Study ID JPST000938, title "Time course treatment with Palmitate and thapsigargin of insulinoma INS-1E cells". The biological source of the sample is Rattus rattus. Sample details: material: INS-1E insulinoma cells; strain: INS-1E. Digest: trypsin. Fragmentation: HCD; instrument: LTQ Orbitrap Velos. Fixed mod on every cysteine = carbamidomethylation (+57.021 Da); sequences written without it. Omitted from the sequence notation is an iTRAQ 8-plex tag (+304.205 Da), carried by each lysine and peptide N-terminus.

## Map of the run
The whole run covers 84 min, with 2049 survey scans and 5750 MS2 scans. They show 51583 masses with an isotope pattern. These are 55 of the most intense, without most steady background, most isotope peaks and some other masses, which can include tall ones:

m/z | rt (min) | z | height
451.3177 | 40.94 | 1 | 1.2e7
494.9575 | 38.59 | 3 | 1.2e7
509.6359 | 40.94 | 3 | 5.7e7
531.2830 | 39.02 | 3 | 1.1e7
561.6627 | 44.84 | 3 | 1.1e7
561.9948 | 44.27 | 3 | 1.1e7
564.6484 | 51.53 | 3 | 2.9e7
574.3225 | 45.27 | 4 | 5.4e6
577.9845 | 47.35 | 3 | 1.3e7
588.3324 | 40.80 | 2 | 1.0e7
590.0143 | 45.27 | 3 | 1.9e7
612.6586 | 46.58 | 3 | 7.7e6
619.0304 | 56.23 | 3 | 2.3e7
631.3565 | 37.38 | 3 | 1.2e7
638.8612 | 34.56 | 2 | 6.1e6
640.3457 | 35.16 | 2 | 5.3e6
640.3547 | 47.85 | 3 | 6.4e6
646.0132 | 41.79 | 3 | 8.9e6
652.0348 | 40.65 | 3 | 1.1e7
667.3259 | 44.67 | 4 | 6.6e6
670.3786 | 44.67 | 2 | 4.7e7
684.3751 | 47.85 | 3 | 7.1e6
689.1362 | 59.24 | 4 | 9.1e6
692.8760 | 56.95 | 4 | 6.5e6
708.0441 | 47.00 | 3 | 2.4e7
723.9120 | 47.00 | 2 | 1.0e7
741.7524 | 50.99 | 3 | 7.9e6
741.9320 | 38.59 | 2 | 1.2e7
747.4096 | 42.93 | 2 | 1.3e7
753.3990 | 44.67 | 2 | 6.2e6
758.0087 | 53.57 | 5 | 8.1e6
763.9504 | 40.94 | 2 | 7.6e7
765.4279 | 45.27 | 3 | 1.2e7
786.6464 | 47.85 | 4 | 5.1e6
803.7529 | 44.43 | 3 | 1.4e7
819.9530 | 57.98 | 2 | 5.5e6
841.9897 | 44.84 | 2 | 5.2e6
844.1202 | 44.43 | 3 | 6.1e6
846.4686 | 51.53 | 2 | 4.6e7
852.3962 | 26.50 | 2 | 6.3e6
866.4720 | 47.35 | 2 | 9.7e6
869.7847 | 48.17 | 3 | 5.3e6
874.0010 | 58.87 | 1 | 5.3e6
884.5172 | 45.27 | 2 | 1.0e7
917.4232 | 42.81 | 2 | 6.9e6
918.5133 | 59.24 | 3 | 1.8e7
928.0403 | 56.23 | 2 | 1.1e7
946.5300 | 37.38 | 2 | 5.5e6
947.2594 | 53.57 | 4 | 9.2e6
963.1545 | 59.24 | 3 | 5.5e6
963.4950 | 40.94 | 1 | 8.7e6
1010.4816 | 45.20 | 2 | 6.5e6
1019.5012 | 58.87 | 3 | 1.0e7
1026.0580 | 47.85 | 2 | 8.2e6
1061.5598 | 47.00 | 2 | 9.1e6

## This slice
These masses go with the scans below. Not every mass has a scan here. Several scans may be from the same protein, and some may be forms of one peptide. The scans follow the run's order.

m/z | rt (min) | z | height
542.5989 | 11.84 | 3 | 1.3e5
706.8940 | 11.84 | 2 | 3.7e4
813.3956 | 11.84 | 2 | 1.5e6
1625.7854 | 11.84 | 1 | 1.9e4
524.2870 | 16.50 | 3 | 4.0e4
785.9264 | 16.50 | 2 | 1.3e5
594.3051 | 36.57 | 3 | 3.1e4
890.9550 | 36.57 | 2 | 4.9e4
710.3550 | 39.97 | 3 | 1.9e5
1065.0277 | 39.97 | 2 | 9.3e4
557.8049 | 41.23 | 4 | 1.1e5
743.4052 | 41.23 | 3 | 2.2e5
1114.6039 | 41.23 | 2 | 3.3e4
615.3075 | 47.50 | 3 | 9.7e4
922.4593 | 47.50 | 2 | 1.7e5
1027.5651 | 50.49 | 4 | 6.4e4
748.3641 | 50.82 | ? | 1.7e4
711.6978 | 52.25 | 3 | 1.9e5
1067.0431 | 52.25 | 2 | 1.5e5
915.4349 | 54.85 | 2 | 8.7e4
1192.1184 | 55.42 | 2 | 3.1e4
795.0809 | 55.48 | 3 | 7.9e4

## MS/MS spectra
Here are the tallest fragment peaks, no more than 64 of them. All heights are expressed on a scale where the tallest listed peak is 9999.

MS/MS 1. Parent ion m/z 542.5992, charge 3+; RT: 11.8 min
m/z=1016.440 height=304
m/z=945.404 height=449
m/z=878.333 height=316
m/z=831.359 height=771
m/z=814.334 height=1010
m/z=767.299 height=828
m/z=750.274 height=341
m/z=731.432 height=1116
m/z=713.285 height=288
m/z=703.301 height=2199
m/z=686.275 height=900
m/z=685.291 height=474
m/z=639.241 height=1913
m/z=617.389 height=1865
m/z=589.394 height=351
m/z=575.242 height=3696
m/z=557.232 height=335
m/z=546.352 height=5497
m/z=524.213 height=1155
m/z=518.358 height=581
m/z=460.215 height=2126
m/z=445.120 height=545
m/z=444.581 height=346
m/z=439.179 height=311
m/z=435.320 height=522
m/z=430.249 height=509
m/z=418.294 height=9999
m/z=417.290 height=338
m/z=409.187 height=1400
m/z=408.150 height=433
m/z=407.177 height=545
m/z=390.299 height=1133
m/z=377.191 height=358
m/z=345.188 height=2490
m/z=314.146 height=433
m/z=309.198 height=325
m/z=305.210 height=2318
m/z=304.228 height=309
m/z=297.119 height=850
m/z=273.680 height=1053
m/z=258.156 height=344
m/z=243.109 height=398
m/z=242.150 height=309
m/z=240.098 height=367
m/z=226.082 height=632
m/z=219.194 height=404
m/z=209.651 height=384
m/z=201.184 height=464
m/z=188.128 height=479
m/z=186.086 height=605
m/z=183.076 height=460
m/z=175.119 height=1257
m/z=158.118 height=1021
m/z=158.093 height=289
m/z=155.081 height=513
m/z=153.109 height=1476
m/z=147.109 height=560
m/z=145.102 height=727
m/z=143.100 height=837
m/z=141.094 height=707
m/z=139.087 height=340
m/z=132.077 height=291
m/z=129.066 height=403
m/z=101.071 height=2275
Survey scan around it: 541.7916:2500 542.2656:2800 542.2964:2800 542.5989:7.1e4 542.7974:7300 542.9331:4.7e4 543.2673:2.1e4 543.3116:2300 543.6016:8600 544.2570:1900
Peak assignments: 101.071 = Imm-Q, 158.093 = y1-NH3, 175.119 = y1, 186.086 = int(AN), 243.109 = int(NQ), 258.156 = y2-CH4SO, 305.210 = intact tag, 314.146 = int(QAN), 345.188 = y3-CH4SO, 390.299 = a1, 409.187 = y3, 418.294 = b1, 439.179 = y7-H2O 2+, 460.215 = y4-CH4SO, 518.358 = a2, 524.213 = y4, 546.352 = b2, 575.242 = y5-CH4SO, 589.394 = a3, 617.389 = b3, 639.241 = y5, 703.301 = y6-CH4SO, 731.432 = b4, 750.274 = y6-NH3, 767.299 = y6, 831.359 = y7-CH4SO, 878.333 = y7-NH3, 945.404 = y8-CH4SO, 1016.440 = y9-CH4SO
Best match: IQANQQDDSM(ox)R
Certainty: 0.99

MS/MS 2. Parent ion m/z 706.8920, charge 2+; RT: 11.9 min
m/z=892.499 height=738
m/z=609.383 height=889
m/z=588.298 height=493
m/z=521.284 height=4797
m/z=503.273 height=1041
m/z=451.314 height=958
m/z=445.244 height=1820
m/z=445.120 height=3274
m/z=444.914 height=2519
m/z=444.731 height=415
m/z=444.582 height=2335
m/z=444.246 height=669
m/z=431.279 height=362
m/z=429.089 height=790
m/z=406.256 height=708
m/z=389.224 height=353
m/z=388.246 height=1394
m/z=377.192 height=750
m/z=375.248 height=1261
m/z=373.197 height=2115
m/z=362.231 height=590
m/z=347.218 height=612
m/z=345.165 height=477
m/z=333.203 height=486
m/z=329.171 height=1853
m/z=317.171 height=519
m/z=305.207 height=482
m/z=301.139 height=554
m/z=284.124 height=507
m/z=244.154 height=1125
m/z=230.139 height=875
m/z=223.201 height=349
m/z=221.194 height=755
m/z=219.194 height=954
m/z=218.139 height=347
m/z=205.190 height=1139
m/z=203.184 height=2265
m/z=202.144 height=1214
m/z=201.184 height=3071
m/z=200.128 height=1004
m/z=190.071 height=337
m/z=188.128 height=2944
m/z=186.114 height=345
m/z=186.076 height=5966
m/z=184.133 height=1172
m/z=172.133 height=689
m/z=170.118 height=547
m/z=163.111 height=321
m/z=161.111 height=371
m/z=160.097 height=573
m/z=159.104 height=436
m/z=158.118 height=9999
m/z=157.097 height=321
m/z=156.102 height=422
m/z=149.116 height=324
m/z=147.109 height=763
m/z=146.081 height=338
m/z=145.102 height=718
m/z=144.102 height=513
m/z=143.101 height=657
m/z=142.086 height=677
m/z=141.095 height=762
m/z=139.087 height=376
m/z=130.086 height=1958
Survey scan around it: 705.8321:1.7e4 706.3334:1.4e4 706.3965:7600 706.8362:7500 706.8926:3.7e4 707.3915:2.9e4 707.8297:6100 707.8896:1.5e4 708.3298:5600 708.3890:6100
Peak assignments: 305.207 = intact tag, 389.224 = y5-H2O 2+, 406.256 = b1, 451.314 = y1, 503.273 = b2-H2O, 521.284 = b2, 609.383 = y3, 892.499 = y6
Best match: TDPADGTK
Certainty: 0.90

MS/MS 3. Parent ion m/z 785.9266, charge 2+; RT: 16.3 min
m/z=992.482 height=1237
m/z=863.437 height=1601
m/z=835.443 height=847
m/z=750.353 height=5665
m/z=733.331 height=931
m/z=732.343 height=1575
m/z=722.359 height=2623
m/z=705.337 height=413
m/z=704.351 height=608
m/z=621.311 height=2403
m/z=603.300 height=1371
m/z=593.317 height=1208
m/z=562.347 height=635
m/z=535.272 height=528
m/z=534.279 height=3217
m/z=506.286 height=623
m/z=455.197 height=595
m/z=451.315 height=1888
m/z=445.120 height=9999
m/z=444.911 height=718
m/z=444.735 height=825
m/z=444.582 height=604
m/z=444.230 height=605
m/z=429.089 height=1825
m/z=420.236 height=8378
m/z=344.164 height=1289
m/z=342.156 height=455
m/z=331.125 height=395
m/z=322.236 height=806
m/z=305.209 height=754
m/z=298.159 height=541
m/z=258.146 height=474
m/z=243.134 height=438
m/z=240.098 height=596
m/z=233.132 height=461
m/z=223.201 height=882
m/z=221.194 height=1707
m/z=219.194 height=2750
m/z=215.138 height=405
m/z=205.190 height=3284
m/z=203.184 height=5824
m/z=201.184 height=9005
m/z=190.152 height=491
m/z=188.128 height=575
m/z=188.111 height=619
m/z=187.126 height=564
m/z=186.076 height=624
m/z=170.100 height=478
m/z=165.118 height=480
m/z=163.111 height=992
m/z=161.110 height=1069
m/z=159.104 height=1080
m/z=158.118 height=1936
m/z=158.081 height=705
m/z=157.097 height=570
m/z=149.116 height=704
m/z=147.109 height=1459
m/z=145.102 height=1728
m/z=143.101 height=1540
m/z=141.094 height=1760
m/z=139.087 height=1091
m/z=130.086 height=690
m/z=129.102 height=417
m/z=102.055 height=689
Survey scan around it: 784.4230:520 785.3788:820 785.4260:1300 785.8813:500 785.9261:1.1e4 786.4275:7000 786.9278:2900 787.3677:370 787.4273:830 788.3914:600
Peak assignments: 102.055 = Imm-E, 305.209 = intact tag, 331.125 = int(NSE), 420.236 = b1, 451.315 = y1, 506.286 = a2, 534.279 = b2, 562.347 = y2-NH3, 593.317 = a3, 603.300 = b3-H2O, 621.311 = b3, 722.359 = a4, 732.343 = b4-H2O, 733.331 = b4-NH3, 750.353 = b4, 835.443 = a5, 863.437 = b5, 992.482 = b6
Best match: DNSELEQK
Certainty: 0.99

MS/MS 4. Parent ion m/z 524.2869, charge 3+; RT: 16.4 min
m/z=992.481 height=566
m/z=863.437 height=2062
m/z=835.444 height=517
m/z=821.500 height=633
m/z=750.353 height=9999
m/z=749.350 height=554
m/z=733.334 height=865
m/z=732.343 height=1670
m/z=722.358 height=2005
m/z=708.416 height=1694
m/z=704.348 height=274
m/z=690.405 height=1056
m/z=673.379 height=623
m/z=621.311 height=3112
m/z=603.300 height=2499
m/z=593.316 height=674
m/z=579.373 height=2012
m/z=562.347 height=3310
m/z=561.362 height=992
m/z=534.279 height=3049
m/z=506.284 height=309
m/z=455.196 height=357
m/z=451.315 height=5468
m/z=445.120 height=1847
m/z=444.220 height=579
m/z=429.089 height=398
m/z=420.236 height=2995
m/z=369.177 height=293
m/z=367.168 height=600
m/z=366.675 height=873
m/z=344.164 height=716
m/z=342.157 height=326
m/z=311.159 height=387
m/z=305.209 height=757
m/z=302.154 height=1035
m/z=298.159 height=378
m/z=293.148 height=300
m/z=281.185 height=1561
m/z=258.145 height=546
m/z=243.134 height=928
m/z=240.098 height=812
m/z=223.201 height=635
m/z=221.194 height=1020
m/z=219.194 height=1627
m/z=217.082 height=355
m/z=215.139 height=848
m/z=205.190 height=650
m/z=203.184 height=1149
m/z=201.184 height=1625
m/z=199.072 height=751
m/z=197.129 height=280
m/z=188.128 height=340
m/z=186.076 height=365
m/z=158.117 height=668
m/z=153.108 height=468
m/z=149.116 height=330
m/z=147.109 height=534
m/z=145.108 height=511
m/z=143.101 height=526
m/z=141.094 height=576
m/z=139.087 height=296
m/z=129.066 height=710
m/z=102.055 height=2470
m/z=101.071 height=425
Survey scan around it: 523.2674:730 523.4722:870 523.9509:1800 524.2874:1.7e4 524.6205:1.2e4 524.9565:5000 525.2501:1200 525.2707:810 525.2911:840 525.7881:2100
The same neutral mass as scan 3, at another charge and at about the same time. The peaks in common include scan 3's b1, b2, b3, b4, b5, b6 and y1.
Peak assignments: 101.071 = Imm-Q, 102.055 = Imm-E, 199.072 = int(SE-H2O), 215.139 = int(EL-CO), 217.082 = int(SE), 243.134 = int(EL), 305.209 = intact tag, 420.236 = b1, 451.315 = y1, 506.284 = a2, 534.279 = b2, 561.362 = y2-H2O, 562.347 = y2-NH3, 579.373 = y2, 593.316 = a3, 603.300 = b3-H2O, 621.311 = b3, 690.405 = y3-H2O, 708.416 = y3, 722.358 = a4, 732.343 = b4-H2O, 733.334 = b4-H2O isotope, 750.353 = b4, 821.500 = y4, 835.444 = a5, 863.437 = b5, 992.481 = b6
Best match: DNSELEQK
Certainty: 0.99

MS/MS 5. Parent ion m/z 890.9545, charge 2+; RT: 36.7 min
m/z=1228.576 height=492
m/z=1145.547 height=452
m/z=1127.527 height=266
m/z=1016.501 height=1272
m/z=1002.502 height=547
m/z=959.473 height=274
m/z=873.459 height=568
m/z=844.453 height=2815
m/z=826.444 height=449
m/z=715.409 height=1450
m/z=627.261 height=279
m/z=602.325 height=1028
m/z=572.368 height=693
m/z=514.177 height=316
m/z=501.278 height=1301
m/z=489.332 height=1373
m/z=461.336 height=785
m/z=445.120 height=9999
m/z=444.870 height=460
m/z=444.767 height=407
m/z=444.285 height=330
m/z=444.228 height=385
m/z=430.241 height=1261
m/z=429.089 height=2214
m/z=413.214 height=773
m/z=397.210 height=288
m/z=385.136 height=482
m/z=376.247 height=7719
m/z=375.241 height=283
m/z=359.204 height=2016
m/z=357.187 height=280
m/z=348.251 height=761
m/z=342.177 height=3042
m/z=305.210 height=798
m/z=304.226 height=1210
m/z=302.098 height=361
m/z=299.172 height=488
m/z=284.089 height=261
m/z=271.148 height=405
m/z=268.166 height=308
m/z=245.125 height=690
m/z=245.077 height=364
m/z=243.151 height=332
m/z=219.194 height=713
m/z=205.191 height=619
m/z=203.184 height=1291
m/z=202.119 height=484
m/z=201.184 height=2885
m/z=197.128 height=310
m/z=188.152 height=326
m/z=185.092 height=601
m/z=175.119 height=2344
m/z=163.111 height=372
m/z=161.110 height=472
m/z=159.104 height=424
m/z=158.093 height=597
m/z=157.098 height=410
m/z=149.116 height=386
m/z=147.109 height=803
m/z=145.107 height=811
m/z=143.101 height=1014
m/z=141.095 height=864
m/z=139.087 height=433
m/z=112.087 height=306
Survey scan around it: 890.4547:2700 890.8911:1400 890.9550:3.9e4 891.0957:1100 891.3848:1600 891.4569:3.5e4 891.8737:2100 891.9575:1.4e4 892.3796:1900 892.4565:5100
Peak assignments: 112.087 = Imm-R-NH3, 157.098 = int(PS-CO), 158.093 = y1-NH3, 175.119 = y1, 185.092 = int(PS), 245.077 = int(DE), 245.125 = y2-NH3, 284.089 = int(EGD-H2O), 302.098 = int(EGD), 305.210 = intact tag, 342.177 = y3-NH3, 348.251 = a1, 359.204 = y3, 376.247 = b1, 413.214 = y4-NH3, 430.241 = y4, 461.336 = a2, 489.332 = b2, 501.278 = y5, 572.368 = b3-CH4SO, 602.325 = y6, 715.409 = y7, 826.444 = y8-H2O, 844.453 = y8, 873.459 = b6-CH4SO, 959.473 = y9, 1002.502 = b7-CH4SO, 1016.501 = y10, 1127.527 = y11-H2O, 1145.547 = y11, 1228.576 = y12-CH4SO
Best match: ALM(ox)EGDEITAAPSR
Certainty: 0.99

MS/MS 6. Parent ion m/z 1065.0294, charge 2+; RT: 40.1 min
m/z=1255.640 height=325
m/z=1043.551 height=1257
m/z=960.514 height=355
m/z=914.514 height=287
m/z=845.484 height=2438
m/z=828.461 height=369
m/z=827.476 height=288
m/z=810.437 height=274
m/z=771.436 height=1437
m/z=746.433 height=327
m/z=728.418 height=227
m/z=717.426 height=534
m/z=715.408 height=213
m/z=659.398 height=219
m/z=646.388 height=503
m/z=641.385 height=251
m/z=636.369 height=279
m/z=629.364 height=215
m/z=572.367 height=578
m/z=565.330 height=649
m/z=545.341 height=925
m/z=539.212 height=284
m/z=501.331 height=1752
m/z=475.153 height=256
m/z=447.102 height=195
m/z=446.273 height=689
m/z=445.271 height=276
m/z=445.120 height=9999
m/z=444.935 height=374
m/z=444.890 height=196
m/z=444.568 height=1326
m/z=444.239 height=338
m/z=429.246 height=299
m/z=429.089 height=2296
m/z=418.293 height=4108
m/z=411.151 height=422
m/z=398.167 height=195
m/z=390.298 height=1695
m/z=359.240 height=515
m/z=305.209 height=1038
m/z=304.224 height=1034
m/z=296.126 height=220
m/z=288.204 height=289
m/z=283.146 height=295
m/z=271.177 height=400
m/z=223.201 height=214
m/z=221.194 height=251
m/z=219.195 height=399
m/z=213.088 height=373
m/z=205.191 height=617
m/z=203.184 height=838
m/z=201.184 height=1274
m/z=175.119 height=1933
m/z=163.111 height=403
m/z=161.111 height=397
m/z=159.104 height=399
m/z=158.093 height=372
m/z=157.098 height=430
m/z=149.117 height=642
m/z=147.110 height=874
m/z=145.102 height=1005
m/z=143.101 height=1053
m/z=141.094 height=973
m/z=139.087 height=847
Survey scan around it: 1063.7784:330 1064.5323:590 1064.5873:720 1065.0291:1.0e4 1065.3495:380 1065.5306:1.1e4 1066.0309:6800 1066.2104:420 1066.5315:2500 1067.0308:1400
Peak assignments: 158.093 = y1-NH3, 175.119 = y1, 271.177 = y2-NH3, 288.204 = y2, 305.209 = intact tag, 359.240 = y3, 390.298 = a1, 418.293 = b1, 429.246 = y4-NH3, 446.273 = y4, 475.153 = int(PDM(ox)D), 501.331 = b2-CH4SO, 545.341 = y5, 565.330 = b2, 572.367 = b3-CH4SO, 629.364 = y6-NH3, 636.369 = b3, 646.388 = y6, 659.398 = b4-CH4SO, 717.426 = y7, 746.433 = b5-CH4SO, 810.437 = b5, 827.476 = y8-H2O, 828.461 = y8-NH3, 845.484 = y8, 960.514 = y9, 1043.551 = y10-CH4SO, 1255.640 = y12-CH4SO
Best match: IM(ox)ASSPDM(ox)DQATVSALR
Certainty: 0.99

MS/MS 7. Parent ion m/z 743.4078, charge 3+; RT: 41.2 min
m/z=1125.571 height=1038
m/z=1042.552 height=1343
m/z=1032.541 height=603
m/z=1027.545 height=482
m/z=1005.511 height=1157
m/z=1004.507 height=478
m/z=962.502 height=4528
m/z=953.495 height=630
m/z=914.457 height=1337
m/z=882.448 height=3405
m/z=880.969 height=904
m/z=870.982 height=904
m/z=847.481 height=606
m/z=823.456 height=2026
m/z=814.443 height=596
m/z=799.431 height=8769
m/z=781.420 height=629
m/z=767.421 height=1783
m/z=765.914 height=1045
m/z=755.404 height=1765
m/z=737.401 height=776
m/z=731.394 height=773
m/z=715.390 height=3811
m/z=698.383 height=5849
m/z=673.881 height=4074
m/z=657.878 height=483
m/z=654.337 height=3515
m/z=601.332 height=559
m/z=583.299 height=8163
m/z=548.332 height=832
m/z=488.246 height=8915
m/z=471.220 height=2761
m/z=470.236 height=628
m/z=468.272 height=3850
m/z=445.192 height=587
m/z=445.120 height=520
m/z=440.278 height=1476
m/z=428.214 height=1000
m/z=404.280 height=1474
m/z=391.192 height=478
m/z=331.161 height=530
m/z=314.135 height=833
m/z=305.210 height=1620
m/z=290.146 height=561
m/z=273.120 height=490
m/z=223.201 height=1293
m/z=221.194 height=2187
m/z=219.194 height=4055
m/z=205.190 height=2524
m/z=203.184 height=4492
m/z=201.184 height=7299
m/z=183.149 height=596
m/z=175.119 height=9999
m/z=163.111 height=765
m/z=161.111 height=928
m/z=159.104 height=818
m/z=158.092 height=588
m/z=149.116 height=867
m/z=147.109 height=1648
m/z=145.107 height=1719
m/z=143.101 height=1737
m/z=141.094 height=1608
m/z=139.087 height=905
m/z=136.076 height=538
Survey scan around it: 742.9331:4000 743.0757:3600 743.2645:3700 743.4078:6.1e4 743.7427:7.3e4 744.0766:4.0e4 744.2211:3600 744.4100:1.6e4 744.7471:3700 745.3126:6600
Peak assignments: 136.076 = Imm-Y, 158.092 = y1-NH3, 175.119 = y1, 273.120 = y2-NH3, 290.146 = y2, 305.210 = intact tag, 314.135 = int(DTP), 391.192 = y3, 440.278 = a1, 468.272 = b1, 470.236 = y4-H2O, 471.220 = y4-NH3, 488.246 = y4, 548.332 = int(DK), 583.299 = b2, 601.332 = y5, 654.337 = b3, 657.878 = b6 2+, 673.881 = y9 2+, 698.383 = y6, 715.390 = b7 2+, 731.394 = y10 2+, 737.401 = precursor-H2O 3+, 765.914 = b8 2+, 767.421 = b4, 781.420 = y7-H2O, 799.431 = y7, 814.443 = b9 2+, 823.456 = y12 2+, 870.982 = b10 2+, 880.969 = y13 2+, 882.448 = b5, 914.457 = y8, 1027.545 = b13 2+
Best match: YDAIDKDTPIPTDR
Certainty: 0.99

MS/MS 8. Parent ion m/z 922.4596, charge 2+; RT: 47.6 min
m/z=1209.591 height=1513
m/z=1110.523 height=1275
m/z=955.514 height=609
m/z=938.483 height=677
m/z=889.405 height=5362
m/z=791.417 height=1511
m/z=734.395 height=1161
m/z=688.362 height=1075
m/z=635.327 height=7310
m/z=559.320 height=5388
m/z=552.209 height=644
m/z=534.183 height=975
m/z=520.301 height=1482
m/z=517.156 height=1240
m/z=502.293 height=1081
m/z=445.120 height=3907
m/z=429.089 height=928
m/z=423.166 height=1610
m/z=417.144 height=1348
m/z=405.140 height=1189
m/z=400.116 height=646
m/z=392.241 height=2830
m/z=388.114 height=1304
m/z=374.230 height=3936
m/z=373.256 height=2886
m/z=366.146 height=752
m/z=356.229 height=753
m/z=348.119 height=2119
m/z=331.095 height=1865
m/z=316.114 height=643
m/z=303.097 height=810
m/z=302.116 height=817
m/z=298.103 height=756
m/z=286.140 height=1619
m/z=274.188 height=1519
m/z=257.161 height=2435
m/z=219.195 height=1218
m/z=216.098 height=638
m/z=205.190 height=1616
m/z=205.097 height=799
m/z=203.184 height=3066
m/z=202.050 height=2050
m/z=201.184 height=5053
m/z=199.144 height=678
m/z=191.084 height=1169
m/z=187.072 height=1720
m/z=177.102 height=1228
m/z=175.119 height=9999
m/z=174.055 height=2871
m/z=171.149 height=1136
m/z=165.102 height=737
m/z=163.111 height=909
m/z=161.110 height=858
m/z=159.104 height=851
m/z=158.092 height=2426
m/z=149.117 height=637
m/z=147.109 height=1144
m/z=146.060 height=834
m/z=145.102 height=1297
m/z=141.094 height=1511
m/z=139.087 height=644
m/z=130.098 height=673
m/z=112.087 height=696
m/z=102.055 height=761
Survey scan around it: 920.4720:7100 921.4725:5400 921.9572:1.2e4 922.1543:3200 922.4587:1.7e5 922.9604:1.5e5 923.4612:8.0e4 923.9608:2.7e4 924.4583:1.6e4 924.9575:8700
Peak assignments: 102.055 = Imm-E, 112.087 = Imm-R-NH3, 158.092 = y1-NH3, 171.149 = int(VV-CO), 175.119 = y1, 177.102 = int(GF-CO), 187.072 = int(EG), 199.144 = int(VV), 205.097 = int(GF), 257.161 = y2-NH3, 274.188 = y2, 286.140 = int(GEV), 298.103 = int(EGE-H2O), 316.114 = int(EGE), 348.119 = int(W(diox)E), 356.229 = y3-NH3, 366.146 = int(FW(diox)), 373.256 = y3, 392.241 = b1, 405.140 = int(W(diox)EG), 423.166 = int(GFW(diox)), 502.293 = y4, 520.301 = b2, 534.183 = int(W(diox)EGE), 552.209 = int(GFW(diox)E), 559.320 = y5, 635.327 = b3, 688.362 = y6, 734.395 = b4, 791.417 = b5, 889.405 = y7-NH3, 938.483 = b6, 1110.523 = y9, 1209.591 = y10
Best match: SQDVGFW(diox)EGEVVR
Certainty: 0.90

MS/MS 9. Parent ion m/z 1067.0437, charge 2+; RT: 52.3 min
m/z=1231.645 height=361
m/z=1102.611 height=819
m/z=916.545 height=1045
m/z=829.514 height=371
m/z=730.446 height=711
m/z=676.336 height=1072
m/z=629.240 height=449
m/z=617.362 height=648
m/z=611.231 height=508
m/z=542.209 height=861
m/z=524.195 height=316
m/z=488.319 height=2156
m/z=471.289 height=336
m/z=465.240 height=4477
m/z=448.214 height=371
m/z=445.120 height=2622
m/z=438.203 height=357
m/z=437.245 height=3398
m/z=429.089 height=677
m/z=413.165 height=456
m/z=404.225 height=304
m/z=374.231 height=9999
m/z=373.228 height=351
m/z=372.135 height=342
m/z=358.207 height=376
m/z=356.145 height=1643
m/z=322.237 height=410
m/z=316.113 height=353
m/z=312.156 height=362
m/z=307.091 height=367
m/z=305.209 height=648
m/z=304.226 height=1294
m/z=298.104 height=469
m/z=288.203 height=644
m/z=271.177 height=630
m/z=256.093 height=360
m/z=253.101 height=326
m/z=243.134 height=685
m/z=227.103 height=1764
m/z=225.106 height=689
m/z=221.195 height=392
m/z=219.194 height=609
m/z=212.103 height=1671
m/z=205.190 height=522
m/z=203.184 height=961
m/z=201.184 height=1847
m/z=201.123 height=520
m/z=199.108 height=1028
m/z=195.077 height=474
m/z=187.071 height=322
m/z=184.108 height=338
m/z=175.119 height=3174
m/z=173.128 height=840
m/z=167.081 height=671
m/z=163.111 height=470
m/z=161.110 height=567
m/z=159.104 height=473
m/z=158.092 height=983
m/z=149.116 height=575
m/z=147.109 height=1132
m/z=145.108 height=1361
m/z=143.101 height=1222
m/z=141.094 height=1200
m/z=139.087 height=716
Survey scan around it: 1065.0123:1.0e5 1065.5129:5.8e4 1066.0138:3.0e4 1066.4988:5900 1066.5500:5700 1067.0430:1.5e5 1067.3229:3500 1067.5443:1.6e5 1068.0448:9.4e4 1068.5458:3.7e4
Peak assignments: 158.092 = y1-NH3, 175.119 = y1, 271.177 = y2-NH3, 288.203 = y2, 298.104 = int(EEG-H2O), 305.209 = intact tag, 316.113 = int(EEG), 356.145 = int(PEE), 358.207 = y3-NH3, 413.165 = int(PEEG), 437.245 = a1, 438.203 = int(PNPE), 465.240 = b1, 471.289 = y4-NH3, 488.319 = y4, 542.209 = int(PEEGE), 617.362 = y5, 629.240 = int(PEEGES), 676.336 = b3, 730.446 = y6, 829.514 = y7, 916.545 = y8, 1102.611 = y10, 1231.645 = y11
Best match: CPNPEEGESVLELSLR
Certainty: 0.99

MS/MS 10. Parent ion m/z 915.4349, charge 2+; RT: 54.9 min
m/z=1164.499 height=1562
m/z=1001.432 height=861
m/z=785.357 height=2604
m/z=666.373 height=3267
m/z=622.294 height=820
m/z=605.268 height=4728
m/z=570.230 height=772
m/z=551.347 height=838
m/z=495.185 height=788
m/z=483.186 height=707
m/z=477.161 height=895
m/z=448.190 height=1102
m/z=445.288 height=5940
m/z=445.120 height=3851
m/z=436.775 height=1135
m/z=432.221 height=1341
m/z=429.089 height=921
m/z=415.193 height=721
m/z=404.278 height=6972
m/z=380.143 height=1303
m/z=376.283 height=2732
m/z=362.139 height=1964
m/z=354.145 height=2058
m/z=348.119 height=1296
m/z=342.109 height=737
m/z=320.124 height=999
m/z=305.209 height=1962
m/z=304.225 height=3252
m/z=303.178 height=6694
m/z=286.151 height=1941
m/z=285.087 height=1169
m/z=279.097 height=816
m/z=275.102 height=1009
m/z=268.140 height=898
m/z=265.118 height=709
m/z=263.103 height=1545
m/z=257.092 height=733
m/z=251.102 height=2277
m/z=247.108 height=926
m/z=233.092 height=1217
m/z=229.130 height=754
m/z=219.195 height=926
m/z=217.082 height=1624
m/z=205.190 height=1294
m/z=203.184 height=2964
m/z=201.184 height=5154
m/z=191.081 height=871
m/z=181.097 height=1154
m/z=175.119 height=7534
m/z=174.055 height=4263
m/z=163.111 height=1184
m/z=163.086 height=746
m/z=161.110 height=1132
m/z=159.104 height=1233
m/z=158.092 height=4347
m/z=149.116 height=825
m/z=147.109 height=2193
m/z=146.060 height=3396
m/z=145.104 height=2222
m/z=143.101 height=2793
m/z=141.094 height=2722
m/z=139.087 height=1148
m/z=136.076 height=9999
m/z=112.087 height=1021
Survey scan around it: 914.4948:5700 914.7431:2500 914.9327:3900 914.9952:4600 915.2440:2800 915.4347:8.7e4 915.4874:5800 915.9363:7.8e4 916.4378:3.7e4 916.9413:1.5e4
Peak assignments: no ion series assigned
Best match: none found

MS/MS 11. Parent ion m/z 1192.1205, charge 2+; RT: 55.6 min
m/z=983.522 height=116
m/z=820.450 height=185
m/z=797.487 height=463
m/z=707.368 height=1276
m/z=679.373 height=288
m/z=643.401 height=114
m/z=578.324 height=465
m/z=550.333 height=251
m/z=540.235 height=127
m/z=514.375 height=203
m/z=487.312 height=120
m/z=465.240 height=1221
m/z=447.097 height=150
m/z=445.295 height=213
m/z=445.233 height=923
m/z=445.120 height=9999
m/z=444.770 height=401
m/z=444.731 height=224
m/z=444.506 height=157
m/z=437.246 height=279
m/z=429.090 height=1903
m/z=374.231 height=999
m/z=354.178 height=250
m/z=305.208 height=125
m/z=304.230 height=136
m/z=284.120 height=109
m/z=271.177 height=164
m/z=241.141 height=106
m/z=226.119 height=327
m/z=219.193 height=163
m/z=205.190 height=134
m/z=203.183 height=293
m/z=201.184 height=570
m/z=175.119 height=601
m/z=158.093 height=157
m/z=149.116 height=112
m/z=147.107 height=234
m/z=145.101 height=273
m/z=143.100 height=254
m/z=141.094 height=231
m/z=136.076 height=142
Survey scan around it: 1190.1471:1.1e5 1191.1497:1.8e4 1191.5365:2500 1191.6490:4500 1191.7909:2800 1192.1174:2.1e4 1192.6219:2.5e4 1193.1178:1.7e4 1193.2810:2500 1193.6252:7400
Peak assignments: 136.076 = Imm-Y, 158.093 = y1-NH3, 175.119 = y1, 271.177 = y2-NH3, 305.208 = intact tag, 354.178 = int(PQQ), 437.246 = a1, 465.240 = b1, 514.375 = y4, 540.235 = int(PQQAD), 550.333 = a2, 578.324 = b2, 643.401 = y5, 679.373 = a3, 707.368 = b3, 797.487 = y7-CH4SO, 820.450 = b4, 983.522 = b5
Best match: CLEIYPQQADAM(ox)ELLLR
Certainty: 0.99

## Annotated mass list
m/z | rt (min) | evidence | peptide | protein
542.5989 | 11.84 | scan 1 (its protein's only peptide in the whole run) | IQANQQDDSM(ox)R | Lsr (rests on one peptide)
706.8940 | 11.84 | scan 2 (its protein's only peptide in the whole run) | TDPADGTK | Sowahc (rests on one peptide)
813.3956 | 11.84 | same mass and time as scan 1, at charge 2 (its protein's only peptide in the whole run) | IQANQQDDSM(ox)R | Lsr (rests on one peptide)
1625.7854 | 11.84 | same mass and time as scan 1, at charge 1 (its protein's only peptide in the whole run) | IQANQQDDSM(ox)R | Lsr (rests on one peptide)
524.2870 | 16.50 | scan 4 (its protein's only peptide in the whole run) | DNSELEQK | Rad50 (rests on one peptide)
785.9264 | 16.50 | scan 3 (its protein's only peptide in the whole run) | DNSELEQK | Rad50 (rests on one peptide)
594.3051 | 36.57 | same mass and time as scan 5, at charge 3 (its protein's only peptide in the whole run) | ALM(ox)EGDEITAAPSR | Cilia- and flagella-associated protein 410 (A6JK53) (rests on one peptide)
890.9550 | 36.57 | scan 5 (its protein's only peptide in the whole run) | ALM(ox)EGDEITAAPSR | Cilia- and flagella-associated protein 410 (A6JK53) (rests on one peptide)
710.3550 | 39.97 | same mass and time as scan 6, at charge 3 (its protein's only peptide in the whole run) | IM(ox)ASSPDM(ox)DQATVSALR | Pycr1 (rests on one peptide)
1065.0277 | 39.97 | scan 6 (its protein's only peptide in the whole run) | IM(ox)ASSPDM(ox)DQATVSALR | Pycr1 (rests on one peptide)
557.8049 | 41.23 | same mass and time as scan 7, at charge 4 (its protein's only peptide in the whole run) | YDAIDKDTPIPTDR | Tbck (rests on one peptide)
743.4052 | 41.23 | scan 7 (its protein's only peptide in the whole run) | YDAIDKDTPIPTDR | Tbck (rests on one peptide)
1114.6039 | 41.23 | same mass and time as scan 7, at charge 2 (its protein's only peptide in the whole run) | YDAIDKDTPIPTDR | Tbck (rests on one peptide)
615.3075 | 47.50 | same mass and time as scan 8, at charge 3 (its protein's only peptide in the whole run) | SQDVGFW(diox)EGEVVR | Lima1 (rests on one peptide)
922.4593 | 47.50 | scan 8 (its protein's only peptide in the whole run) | SQDVGFW(diox)EGEVVR | Lima1 (rests on one peptide)
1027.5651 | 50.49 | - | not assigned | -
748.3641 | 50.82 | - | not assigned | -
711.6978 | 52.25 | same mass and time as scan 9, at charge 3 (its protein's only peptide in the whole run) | CPNPEEGESVLELSLR | Pgm2l1 (rests on one peptide)
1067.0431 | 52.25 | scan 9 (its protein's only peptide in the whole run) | CPNPEEGESVLELSLR | Pgm2l1 (rests on one peptide)
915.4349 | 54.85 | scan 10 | not assigned | -
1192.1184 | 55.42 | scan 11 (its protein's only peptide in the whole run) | CLEIYPQQADAM(ox)ELLLR | Riox1 (rests on one peptide)
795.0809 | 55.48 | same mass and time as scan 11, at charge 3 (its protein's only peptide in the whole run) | CLEIYPQQADAM(ox)ELLLR | Riox1 (rests on one peptide)